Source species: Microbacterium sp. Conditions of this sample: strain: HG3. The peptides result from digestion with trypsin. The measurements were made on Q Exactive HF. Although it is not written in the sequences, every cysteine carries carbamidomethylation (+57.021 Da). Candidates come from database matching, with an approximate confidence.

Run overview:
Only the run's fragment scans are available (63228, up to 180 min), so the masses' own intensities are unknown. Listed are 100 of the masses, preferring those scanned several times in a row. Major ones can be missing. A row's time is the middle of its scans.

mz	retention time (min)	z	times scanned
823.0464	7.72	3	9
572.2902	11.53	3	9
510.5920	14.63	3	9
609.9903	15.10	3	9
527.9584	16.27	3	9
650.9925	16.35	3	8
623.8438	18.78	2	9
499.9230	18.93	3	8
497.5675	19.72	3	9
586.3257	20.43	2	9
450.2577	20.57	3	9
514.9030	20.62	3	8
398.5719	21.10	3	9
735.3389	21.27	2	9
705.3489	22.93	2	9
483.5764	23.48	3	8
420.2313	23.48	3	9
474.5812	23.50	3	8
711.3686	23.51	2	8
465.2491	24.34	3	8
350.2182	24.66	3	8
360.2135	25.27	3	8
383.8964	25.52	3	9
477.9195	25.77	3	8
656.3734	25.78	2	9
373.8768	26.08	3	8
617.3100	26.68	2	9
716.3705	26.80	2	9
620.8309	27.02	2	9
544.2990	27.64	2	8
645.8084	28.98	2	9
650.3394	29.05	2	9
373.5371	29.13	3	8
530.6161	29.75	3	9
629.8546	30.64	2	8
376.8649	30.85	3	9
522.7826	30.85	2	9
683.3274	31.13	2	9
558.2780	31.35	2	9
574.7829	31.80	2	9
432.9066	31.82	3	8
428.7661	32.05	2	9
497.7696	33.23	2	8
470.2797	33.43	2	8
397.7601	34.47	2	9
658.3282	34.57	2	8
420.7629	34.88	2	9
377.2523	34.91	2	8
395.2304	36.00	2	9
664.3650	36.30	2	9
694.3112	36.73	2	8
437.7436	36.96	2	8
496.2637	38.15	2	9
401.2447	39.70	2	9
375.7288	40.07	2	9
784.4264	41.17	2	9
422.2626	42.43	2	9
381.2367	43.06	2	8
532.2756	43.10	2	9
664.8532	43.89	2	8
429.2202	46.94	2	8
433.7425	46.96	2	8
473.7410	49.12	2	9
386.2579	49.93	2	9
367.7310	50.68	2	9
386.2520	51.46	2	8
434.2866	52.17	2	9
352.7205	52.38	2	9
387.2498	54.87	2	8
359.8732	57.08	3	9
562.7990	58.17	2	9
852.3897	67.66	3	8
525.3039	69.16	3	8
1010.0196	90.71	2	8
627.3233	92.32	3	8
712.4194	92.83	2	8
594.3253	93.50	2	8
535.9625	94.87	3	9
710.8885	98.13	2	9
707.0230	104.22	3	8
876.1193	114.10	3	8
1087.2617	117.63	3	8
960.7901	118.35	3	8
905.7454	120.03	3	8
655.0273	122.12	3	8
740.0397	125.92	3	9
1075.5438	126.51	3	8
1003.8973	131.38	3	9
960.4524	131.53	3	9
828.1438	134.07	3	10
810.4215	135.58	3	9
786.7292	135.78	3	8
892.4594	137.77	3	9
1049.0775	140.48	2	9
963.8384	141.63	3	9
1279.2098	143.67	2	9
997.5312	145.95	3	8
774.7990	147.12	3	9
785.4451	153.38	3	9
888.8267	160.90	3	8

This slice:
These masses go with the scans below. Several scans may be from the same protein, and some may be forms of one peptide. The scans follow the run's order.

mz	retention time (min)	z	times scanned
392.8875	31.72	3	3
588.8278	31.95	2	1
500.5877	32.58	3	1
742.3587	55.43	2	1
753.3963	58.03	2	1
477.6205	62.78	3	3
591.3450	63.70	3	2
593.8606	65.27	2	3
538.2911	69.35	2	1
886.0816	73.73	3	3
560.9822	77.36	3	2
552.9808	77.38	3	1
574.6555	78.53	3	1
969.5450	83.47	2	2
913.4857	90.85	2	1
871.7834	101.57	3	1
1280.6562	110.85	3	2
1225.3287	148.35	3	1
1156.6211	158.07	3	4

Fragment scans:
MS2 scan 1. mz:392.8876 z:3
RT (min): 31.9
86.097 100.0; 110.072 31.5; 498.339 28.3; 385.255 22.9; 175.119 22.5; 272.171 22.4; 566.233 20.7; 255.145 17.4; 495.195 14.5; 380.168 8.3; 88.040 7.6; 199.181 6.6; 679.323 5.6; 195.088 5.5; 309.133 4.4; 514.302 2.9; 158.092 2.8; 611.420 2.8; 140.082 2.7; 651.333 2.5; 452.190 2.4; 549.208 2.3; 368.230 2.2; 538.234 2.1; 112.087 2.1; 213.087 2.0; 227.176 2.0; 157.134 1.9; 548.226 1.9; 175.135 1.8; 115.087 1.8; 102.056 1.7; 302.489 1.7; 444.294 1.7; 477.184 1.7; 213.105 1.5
First choice: HGNADALILPR
Certainty: confident, 99%
Other contenders: none close
Protein: Asparaginase (PWF71_09960, A0AAJ5SJS5, Microbacterium maritypicum)
Assignments: 86.10 imm. L/I | 88.04 imm. D | 110.07 imm. H | 112.09 imm. R-NH3 | 158.09 y1-NH3 | 175.12 y1 | 195.09 b2 | 199.18 internal LI-CO | 227.18 internal LI | 255.15 y2-NH3 | 272.17 y2 | 309.13 b3 | 368.23 y3-NH3 | 380.17 b4 | 385.26 y3 | 477.18 b5-H2O | 495.20 b5 | 498.34 y4 | 538.23 a6 | 548.23 b6-H2O | 549.21 b6-NH3 | 566.23 b6 | 611.42 y5 | 679.32 b7

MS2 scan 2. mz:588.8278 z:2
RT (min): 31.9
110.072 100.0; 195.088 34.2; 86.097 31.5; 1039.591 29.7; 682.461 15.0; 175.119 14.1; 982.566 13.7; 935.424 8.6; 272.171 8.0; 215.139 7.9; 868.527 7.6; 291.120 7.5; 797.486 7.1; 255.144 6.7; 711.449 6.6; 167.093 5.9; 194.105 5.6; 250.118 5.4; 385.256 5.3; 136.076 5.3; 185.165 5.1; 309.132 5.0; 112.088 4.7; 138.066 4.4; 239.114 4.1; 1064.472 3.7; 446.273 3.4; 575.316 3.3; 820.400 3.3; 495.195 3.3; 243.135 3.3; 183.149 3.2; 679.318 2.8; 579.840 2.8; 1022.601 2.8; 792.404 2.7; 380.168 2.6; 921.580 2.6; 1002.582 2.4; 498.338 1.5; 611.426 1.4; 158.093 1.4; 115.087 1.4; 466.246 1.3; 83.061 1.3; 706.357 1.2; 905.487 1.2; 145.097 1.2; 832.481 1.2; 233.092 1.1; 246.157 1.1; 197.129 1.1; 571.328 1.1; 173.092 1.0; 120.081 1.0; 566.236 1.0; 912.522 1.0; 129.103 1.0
The same neutral mass as scan 1, at another charge and at about the same time. Shared peaks include scan 1's b5, b6, b7, y1, y2, y3, y4 and y5.
First choice: HGNADALILPR
Certainty: confident, 99%
Other contenders: none close
Protein: Asparaginase (PWF71_09960, A0AAJ5SJS5, Microbacterium maritypicum)
Assignments: 86.10 imm. L/I | 110.07 imm. H | 112.09 imm. R-NH3 | 158.09 y1-NH3 | 167.09 a2 | 175.12 y1 | 195.09 b2 | 255.14 y2-NH3 | 272.17 y2 | 291.12 b3-H2O | 309.13 b3 | 380.17 b4 | 385.26 y3 | 495.20 b5 | 498.34 y4 | 566.24 b6 | 611.43 y5 | 679.32 b7 | 682.46 y6 | 792.40 b8 | 797.49 y7 | 868.53 y8 | 905.49 b9 | 982.57 y9 | 1039.59 y10
Probable co-eluting peptide: IEDNMESIAR [z=2] - 243.14 b2 | 246.16 y2 | 446.27 y4 | 575.32 y5 | 706.36 y6 | 820.40 y7 | 935.42 y8 | 1064.47 y9

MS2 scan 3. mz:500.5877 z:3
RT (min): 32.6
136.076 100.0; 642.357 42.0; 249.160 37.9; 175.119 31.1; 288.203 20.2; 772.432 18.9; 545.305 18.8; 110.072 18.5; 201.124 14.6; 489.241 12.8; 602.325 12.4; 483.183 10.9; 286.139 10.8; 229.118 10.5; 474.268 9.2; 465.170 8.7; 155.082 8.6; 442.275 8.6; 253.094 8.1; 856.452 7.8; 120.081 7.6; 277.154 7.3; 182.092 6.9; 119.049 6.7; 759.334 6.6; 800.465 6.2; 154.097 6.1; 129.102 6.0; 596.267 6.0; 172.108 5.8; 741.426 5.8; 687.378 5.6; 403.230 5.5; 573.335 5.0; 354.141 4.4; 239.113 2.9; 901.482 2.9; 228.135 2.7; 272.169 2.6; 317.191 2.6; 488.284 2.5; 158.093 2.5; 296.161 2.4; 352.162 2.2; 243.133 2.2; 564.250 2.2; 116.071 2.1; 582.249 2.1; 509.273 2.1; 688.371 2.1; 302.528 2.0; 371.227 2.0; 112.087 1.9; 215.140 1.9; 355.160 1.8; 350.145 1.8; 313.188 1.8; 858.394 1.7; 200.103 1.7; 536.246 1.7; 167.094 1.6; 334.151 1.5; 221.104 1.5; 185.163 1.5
First choice: YLETHDVPGAEIR
Certainty: confident, 99%
Other contenders: none close
Assignments: 110.07 imm. H | 112.09 imm. R-NH3 | 136.08 imm. Y | 155.08 internal PG | 158.09 y1-NH3 | 175.12 y1 | 215.14 internal LE-CO | 221.10 internal TH-H2O | 239.11 internal TH | 243.13 internal LE | 249.16 a2 | 253.09 internal HD | 277.15 b2 | 288.20 y2 | 352.16 internal HDV | 354.14 internal THD | 355.16 internal PGAE | 483.18 internal ETHD | 488.28 y4 | 545.31 y5 | 642.36 y6 | 741.43 y7 | 759.33 b6 | 856.45 y8 | 858.39 b7

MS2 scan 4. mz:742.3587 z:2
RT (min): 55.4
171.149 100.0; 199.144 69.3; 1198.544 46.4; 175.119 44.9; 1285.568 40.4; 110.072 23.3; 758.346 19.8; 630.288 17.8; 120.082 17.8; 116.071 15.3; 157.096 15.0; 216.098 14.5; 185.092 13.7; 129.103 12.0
First choice: VVSPDDLQYYER
Certainty: probable, 90%
Other contenders: none close
Assignments: 157.10 internal SP-CO | 171.15 a2 | 175.12 y1 | 185.09 internal SP | 199.14 b2 | 630.29 y4 | 758.35 y5 | 1198.54 y9 | 1285.57 y10

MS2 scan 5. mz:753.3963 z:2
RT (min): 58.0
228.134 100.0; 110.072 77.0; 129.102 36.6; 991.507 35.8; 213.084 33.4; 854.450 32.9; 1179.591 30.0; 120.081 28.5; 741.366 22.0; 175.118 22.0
First choice: INVSTHLNGFFTR
Certainty: confident, 99%
Other contenders: none close
Protein: Class II fructose-bisphosphate aldolase (NMQ05_00595, A0ACD4B6E3, Microbacterium maritypicum)
Assignments: 110.07 imm. H | 120.08 imm. F | 175.12 y1 | 228.13 b2 | 741.37 y6 | 854.45 y7 | 991.51 y8 | 1179.59 y10

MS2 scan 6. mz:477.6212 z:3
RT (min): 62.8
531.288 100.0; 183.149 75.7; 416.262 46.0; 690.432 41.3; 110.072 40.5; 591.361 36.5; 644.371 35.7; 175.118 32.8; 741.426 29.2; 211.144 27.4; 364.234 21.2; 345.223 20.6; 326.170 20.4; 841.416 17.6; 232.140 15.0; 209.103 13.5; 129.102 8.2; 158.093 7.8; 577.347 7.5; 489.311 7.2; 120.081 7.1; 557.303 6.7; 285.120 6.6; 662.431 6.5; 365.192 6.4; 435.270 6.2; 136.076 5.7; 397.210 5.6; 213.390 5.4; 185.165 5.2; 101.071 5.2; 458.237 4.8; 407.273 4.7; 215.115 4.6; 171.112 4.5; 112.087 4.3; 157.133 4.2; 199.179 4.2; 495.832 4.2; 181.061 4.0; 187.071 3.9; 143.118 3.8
First choice: LLHAVGVPLDALGR
Certainty: confident, 99%
Other contenders: none close
Assignments: 110.07 imm. H | 112.09 imm. R-NH3 | 143.12 internal AV-CO | 158.09 y1-NH3 | 171.11 internal AV | 175.12 y1 | 183.15 internal PL-CO | 187.07 internal DA | 199.18 a2 | 209.10 internal HA | 211.14 internal PL | 215.12 y2-NH3 | 232.14 y2 | 326.17 internal PLD | 345.22 y3 | 364.23 b3 | 365.19 internal HAVG | 397.21 internal PLDA | 407.27 a4 | 416.26 y4 | 435.27 b4 | 531.29 y5 | 591.36 b6 | 644.37 y6 | 662.43 a7 | 690.43 b7 | 741.43 y7

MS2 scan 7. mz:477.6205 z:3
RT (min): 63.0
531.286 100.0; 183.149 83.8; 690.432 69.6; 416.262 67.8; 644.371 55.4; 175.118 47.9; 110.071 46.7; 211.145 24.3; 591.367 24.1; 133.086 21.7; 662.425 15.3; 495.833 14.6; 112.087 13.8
The same precursor as scan 6 and at about the same time. Shared peaks include scan 6's b6, b7, y1, y4, y5 and y6.
First choice: LLHAVGVPLDALGR
Certainty: probable, 90%
Other contenders: none close
Assignments: 110.07 imm. H | 112.09 imm. R-NH3 | 175.12 y1 | 183.15 internal PL-CO | 211.15 internal PL | 416.26 y4 | 531.29 y5 | 591.37 b6 | 644.37 y6 | 690.43 b7

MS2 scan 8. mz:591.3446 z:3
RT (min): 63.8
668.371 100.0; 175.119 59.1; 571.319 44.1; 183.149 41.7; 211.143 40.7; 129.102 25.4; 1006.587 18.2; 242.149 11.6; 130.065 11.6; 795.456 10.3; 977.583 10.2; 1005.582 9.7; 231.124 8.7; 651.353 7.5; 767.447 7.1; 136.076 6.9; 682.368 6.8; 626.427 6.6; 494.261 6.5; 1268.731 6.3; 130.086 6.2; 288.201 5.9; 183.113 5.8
First choice: KHPATFLPLVPPIADR
Certainty: probable, 90%
Other contenders: none close
Protein: Long-chain-fatty-acid--CoA ligase (PWF71_08770, A0AAJ5V8V4, Microbacterium maritypicum)
Assignments: 175.12 y1 | 183.15 internal LP-CO | 211.14 internal LP | 494.26 internal PPIAD | 571.32 y5 | 651.35 y6-NH3 | 668.37 y6 | 682.37 b6 | 767.45 y7 | 795.46 b7 | 977.58 y9 | 1005.58 b9

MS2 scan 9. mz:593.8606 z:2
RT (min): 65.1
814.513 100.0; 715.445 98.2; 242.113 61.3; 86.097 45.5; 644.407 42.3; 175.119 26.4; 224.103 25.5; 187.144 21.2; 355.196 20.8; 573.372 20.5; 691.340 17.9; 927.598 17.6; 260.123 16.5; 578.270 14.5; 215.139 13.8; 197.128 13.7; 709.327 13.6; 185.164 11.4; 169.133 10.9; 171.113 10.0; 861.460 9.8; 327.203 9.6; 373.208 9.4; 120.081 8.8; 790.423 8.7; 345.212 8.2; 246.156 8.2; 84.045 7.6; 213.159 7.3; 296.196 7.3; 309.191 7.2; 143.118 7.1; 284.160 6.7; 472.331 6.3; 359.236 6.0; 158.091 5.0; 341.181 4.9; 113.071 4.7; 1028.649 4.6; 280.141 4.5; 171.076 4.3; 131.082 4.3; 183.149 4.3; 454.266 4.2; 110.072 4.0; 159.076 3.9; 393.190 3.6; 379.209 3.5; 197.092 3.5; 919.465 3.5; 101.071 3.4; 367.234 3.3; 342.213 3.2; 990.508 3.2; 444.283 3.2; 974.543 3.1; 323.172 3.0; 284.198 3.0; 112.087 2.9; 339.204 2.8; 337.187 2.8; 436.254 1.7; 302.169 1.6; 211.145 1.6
First choice: ASTIVAATLLAR
Certainty: probable, 90%
Other contenders: ASTLVAATLLAR (unlikely, 5%)
The I/L forms fit the peaks equally well.
Protein: Asparaginase (PWF71_09960, A0AAJ5SJS5, Microbacterium maritypicum)
Assignments for the first candidate: 86.10 imm. L/I | 112.09 imm. R-NH3 | 131.08 a2 | 143.12 internal VA-CO | 158.09 y1-NH3 | 159.08 b2 | 171.11 internal VA | 175.12 y1 | 185.16 internal IV-CO | 187.14 internal TI-CO | 197.13 internal TI-H2O | 213.16 internal IV | 215.14 internal TI | 242.11 b3-H2O | 246.16 y2 | 260.12 b3 | 284.16 internal STI-H2O | 284.20 internal IVA | 302.17 internal STI | 342.21 y3-NH3 | 345.21 a4 | 355.20 b4-H2O | 359.24 y3 | 373.21 b4 | 454.27 b5-H2O | 573.37 y5 | 644.41 y6 | 715.45 y7 | 814.51 y8 | 927.60 y9 | 1028.65 y10
Probable co-eluting peptide: AAHVADGSPLAVLNASMR [z=3] - 280.14 b3 | 379.21 b4 | 393.19 y3 | 578.27 y5 | 709.33 b8 | 790.42 y7 | 861.46 y8 | 919.47 b10 | 974.54 y9

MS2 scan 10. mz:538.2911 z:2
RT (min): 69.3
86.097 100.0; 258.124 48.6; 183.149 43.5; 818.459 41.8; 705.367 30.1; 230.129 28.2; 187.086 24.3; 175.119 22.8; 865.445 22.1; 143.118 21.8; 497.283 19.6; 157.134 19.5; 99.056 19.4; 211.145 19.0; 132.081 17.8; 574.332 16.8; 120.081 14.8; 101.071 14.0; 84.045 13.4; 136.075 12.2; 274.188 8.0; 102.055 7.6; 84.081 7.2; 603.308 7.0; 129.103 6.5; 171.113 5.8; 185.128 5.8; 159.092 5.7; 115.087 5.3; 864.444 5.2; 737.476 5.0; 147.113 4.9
First choice: AWLMQIASR
Certainty: confident, 98%
Other contenders: none close
Assignments: 84.05 imm. Q-NH3 | 86.10 imm. L/I | 101.07 imm. Q | 157.13 internal IA-CO | 159.09 imm. W | 175.12 y1 | 185.13 internal IA | 230.13 a2 | 258.12 b2 | 574.33 y5 | 705.37 y6 | 818.46 y7

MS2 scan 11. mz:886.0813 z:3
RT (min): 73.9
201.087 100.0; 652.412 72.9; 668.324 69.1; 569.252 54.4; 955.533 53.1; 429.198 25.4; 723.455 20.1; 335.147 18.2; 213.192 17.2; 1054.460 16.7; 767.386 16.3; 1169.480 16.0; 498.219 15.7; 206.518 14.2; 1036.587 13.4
First choice: AELDVIYRDGAGLNDGDDVVAYCR
Certainty: probable, 90%
Other contenders: none close
Assignments: 201.09 b2 | 335.15 y2 | 429.20 b4 | 498.22 y3 | 569.25 y4 | 668.32 y5 | 767.39 y6 | 1054.46 y9 | 1169.48 y10

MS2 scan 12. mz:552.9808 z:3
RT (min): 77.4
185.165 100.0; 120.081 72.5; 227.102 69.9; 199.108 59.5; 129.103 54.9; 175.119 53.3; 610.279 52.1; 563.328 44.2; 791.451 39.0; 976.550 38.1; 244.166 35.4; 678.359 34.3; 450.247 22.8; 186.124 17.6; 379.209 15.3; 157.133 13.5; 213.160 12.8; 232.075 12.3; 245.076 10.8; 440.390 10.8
First choice: VIPELEGKLDGFALR
Certainty: probable, 90%
Other contenders: none close
Assignments: 120.08 imm. F | 175.12 y1 | 185.17 a2 | 186.12 internal GK | 199.11 internal PE-CO | 213.16 b2 | 227.10 internal PE | 563.33 y5 | 678.36 y6 | 791.45 y7 | 976.55 y9

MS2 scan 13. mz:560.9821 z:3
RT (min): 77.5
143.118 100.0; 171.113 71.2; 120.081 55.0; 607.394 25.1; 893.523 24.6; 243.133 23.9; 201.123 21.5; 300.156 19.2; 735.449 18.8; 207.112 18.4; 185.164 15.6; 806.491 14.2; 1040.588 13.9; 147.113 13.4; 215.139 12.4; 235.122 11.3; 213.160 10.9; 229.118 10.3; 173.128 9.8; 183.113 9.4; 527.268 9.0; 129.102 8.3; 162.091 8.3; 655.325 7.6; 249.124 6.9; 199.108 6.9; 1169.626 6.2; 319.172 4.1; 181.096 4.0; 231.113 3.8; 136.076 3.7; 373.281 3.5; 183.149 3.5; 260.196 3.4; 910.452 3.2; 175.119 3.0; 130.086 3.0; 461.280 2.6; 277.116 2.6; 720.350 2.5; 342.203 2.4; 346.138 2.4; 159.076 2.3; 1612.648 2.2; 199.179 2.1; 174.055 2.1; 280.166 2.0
First choice: GLEVIEFSAGAPHLLK
Certainty: confident, 99%
Other contenders: none close
Assignments: 120.08 imm. F | 129.10 y1-H2O | 130.09 y1-NH3 | 143.12 a2 | 147.11 y1 | 159.08 internal SA | 171.11 b2 | 185.16 internal VI-CO | 201.12 internal EV-CO | 213.16 internal VI | 215.14 internal LE-CO | 229.12 internal EV | 243.13 internal LE | 249.12 internal EF-CO | 260.20 y2 | 277.12 internal EF | 300.16 b3 | 342.20 internal LEV | 373.28 y3 | 607.39 y5 | 735.45 y7 | 806.49 y8 | 893.52 y9 | 1040.59 y10 | 1169.63 y11

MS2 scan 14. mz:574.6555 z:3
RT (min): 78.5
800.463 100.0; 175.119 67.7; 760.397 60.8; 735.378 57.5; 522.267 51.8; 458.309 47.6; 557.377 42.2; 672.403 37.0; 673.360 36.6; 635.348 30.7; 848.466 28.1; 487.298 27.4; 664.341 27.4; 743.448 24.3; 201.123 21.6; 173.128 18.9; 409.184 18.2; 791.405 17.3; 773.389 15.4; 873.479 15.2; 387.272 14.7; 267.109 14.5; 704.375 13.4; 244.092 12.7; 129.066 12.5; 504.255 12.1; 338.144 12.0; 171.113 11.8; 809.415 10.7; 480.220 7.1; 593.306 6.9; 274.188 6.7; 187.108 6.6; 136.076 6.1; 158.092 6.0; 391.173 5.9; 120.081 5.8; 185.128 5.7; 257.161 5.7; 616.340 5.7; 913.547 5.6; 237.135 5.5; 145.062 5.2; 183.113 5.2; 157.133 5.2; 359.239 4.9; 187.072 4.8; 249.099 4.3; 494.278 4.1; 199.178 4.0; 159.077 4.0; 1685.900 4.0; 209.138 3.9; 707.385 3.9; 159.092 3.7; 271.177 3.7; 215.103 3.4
First choice: EHAALLSSLGADVALVR
Certainty: confident, 99%
Other contenders: none close
Assignments: 129.07 internal GA | 157.13 internal AL-CO | 158.09 y1-NH3 | 159.08 internal AD-CO | 171.11 internal LG | 173.13 internal LS-CO | 175.12 y1 | 183.11 internal LS-H2O | 185.13 internal AL | 187.07 internal AD | 187.11 internal DV-CO | 201.12 internal LS | 215.10 internal DV | 244.09 internal GAD | 249.10 b2-H2O | 257.16 y2-NH3 | 267.11 b2 | 274.19 y2 | 338.14 b3 | 387.27 y3 | 391.17 b4-H2O | 409.18 b4 | 458.31 y4 | 504.26 b5-H2O | 522.27 b5 | 557.38 y5 | 635.35 b6 | 672.40 y6 | 704.38 b7-H2O | 743.45 y7 | 791.41 b8-H2O | 800.46 y8 | 809.42 b8 | 913.55 y9

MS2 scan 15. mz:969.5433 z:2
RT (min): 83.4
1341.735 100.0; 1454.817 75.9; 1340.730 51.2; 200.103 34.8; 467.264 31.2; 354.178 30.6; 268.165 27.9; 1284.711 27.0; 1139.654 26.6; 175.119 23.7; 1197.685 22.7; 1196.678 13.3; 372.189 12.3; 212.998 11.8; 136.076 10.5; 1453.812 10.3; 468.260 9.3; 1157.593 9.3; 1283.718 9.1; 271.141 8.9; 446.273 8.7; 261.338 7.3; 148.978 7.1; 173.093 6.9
First choice: AQATIIGSGPNGLAAAVSLAR
Certainty: confident, 99%
Other contenders: none close
Assignments: 173.09 internal AT | 175.12 y1 | 200.10 b2 | 271.14 b3 | 354.18 b4-H2O | 372.19 b4 | 446.27 y4 | 467.26 b5-H2O | 1139.65 y12 | 1196.68 y13 | 1283.72 y14 | 1340.73 y15 | 1453.81 y16

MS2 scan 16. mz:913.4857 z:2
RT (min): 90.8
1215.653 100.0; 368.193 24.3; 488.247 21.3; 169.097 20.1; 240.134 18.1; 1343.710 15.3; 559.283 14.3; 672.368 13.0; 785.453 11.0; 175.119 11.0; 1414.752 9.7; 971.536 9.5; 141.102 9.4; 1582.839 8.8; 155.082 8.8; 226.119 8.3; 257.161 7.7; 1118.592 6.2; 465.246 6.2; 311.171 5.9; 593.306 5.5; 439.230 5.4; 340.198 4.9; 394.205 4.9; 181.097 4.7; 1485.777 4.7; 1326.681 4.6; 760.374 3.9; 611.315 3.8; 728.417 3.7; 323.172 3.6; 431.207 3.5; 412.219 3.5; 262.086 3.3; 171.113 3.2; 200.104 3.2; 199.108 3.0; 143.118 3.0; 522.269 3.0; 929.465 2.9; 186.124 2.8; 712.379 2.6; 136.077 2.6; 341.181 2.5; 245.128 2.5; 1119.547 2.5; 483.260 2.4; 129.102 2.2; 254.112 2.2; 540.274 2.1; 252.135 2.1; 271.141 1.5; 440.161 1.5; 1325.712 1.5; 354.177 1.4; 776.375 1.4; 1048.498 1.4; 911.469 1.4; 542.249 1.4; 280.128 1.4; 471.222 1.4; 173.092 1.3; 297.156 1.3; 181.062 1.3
First choice: ATAPAAQPFWILAPSER
Certainty: confident, 99%
Other contenders: none close
Assignments: 141.10 internal AP-CO | 155.08 b2-H2O | 169.10 internal AP | 173.09 b2 | 175.12 y1 | 200.10 internal AQ | 226.12 b3-H2O | 240.13 internal APA | 245.13 internal PF | 271.14 internal AAQ | 297.16 internal AQP | 311.17 internal APAA | 323.17 b4-H2O | 341.18 b4 | 368.19 internal PAAQ | 394.21 b5-H2O | 412.22 b5 | 431.21 internal PFW | 465.25 b6-H2O | 471.22 y4-NH3 | 483.26 b6 | 488.25 y4 | 559.28 y5 | 593.31 b7-H2O | 611.32 b7 | 672.37 y6 | 728.42 internal PFWILA | 785.45 y7 | 971.54 y8 | 1118.59 y9 | 1215.65 y10 | 1325.71 y11-H2O | 1326.68 y11-NH3 | 1343.71 y11 | 1414.75 y12 | 1485.78 y13 | 1582.84 y14

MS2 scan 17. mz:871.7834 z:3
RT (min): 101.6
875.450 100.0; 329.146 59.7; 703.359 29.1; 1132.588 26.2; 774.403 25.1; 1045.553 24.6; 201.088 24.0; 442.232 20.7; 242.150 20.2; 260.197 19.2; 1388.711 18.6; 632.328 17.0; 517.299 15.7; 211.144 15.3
First choice: AEQLAALQSAIEGAQSGITAADEQIK
Certainty: probable, 90%
Other contenders: none close
Assignments: 201.09 b2 | 242.15 internal QL | 260.20 y2 | 329.15 b3 | 442.23 b4 | 517.30 y4 | 632.33 y5 | 703.36 y6 | 774.40 y7 | 875.45 y8 | 1045.55 y10 | 1132.59 y11 | 1388.71 y14

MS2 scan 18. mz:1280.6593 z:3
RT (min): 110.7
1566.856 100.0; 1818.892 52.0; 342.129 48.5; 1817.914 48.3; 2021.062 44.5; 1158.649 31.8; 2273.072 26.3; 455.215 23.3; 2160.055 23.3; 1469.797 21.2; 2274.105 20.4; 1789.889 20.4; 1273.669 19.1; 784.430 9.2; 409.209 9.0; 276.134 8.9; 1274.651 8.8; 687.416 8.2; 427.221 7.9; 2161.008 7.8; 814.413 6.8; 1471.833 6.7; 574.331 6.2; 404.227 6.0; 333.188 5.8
First choice: STFQPPRPWIASYAAGVPEDLSPVDGSLVDIVAASAR
Certainty: possible, 60%
Other contenders: none close
Protein: Long-chain-fatty-acid--CoA ligase (PWF71_08770, A0AAJ5V8V4, Microbacterium maritypicum), if the peptide is right
Assignments: 333.19 y3 | 342.13 internal PED | 404.23 y4 | 455.22 internal PEDL | 574.33 y6 | 687.42 y7 | 784.43 y8-H2O | 1158.65 y12 | 1273.67 y13 | 1274.65 prec-H2O³⁺ | 1469.80 y15

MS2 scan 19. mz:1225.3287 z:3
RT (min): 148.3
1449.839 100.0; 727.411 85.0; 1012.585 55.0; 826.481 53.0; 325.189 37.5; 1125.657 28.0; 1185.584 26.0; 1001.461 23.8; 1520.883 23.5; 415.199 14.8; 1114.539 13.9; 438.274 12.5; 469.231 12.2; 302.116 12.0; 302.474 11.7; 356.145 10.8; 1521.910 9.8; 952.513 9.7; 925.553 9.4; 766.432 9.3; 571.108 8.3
First choice: DWLLESGAELAPEELIIADAAPVQISVIPAAIAER at M+3
Certainty: possible, 55%
Other contenders: none close
Assignments: 302.12 b2 | 325.19 internal PVQ | 356.15 internal PEE | 415.20 b3 | 438.27 internal PVQI | 469.23 internal PEEL | 727.41 y7 | 1001.46 b9 | 1114.54 b10 | 1185.58 b11

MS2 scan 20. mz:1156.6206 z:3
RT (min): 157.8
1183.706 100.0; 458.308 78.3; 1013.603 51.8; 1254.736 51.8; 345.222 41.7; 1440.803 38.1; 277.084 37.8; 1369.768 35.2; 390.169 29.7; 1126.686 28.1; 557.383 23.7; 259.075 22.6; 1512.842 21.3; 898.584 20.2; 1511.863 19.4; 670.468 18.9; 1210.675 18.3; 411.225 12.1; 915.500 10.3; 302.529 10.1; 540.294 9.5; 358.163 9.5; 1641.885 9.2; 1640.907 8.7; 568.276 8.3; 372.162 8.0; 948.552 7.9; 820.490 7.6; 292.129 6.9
First choice: EM[+15.9949]LPVVDKPAIQYVVEEAADAGIDDILVIIGR
Certainty: probable, 90%
Other contenders: none close
Assignments: 259.08 b2-H2O | 277.08 b2 | 292.13 internal QY | 345.22 y3 | 358.16 internal VEE | 372.16 b3-H2O | 390.17 b3 | 411.23 internal PVVD | 458.31 y4 | 557.38 y5 | 568.28 b5-H2O | 670.47 y6 | 898.58 y8 | 1013.60 y9 | 1126.69 y10 | 1183.71 y11 | 1254.74 y12 | 1369.77 y13 | 1440.80 y14 | 1511.86 y15 | 1640.91 y16

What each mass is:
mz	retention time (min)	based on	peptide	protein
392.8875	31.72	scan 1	HGNADALILPR	Asparaginase (A0AAJ5SJS5)
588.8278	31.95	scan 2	HGNADALILPR	Asparaginase (A0AAJ5SJS5)
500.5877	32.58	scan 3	YLETHDVPGAEIR	-
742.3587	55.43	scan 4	VVSPDDLQYYER	-
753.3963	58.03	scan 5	INVSTHLNGFFTR	Class II fructose-bisphosphate aldolase (A0ACD4B6E3)
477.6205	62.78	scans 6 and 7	LLHAVGVPLDALGR	-
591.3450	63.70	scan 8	KHPATFLPLVPPIADR	Long-chain-fatty-acid--CoA ligase (A0AAJ5V8V4)
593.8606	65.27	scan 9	ASTIVAATLLAR	Asparaginase (A0AAJ5SJS5)
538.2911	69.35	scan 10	AWLMQIASR	-
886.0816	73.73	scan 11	AELDVIYRDGAGLNDGDDVVAYCR	-
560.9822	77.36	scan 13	GLEVIEFSAGAPHLLK	-
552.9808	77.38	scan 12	VIPELEGKLDGFALR	-
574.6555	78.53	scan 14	EHAALLSSLGADVALVR	-
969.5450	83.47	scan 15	AQATIIGSGPNGLAAAVSLAR	-
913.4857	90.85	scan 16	ATAPAAQPFWILAPSER	-
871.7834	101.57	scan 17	AEQLAALQSAIEGAQSGITAADEQIK	-
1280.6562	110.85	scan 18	STFQPPRPWIASYAAGVPEDLSPVDGSLVDIVAASAR (uncertain)	Long-chain-fatty-acid--CoA ligase (A0AAJ5V8V4), if the peptide is right
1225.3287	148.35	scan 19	DWLLESGAELAPEELIIADAAPVQISVIPAAIAER at M+3 (uncertain)	-
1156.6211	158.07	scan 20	EM[+15.9949]LPVVDKPAIQYVVEEAADAGIDDILVIIGR	-

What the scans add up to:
- Scans 1, 2 and 9: 2 peptides of Asparaginase (PWF71_09960, A0AAJ5SJS5, Microbacterium maritypicum). These scans cover residues 43-53 and 284-295 of its 331 residues.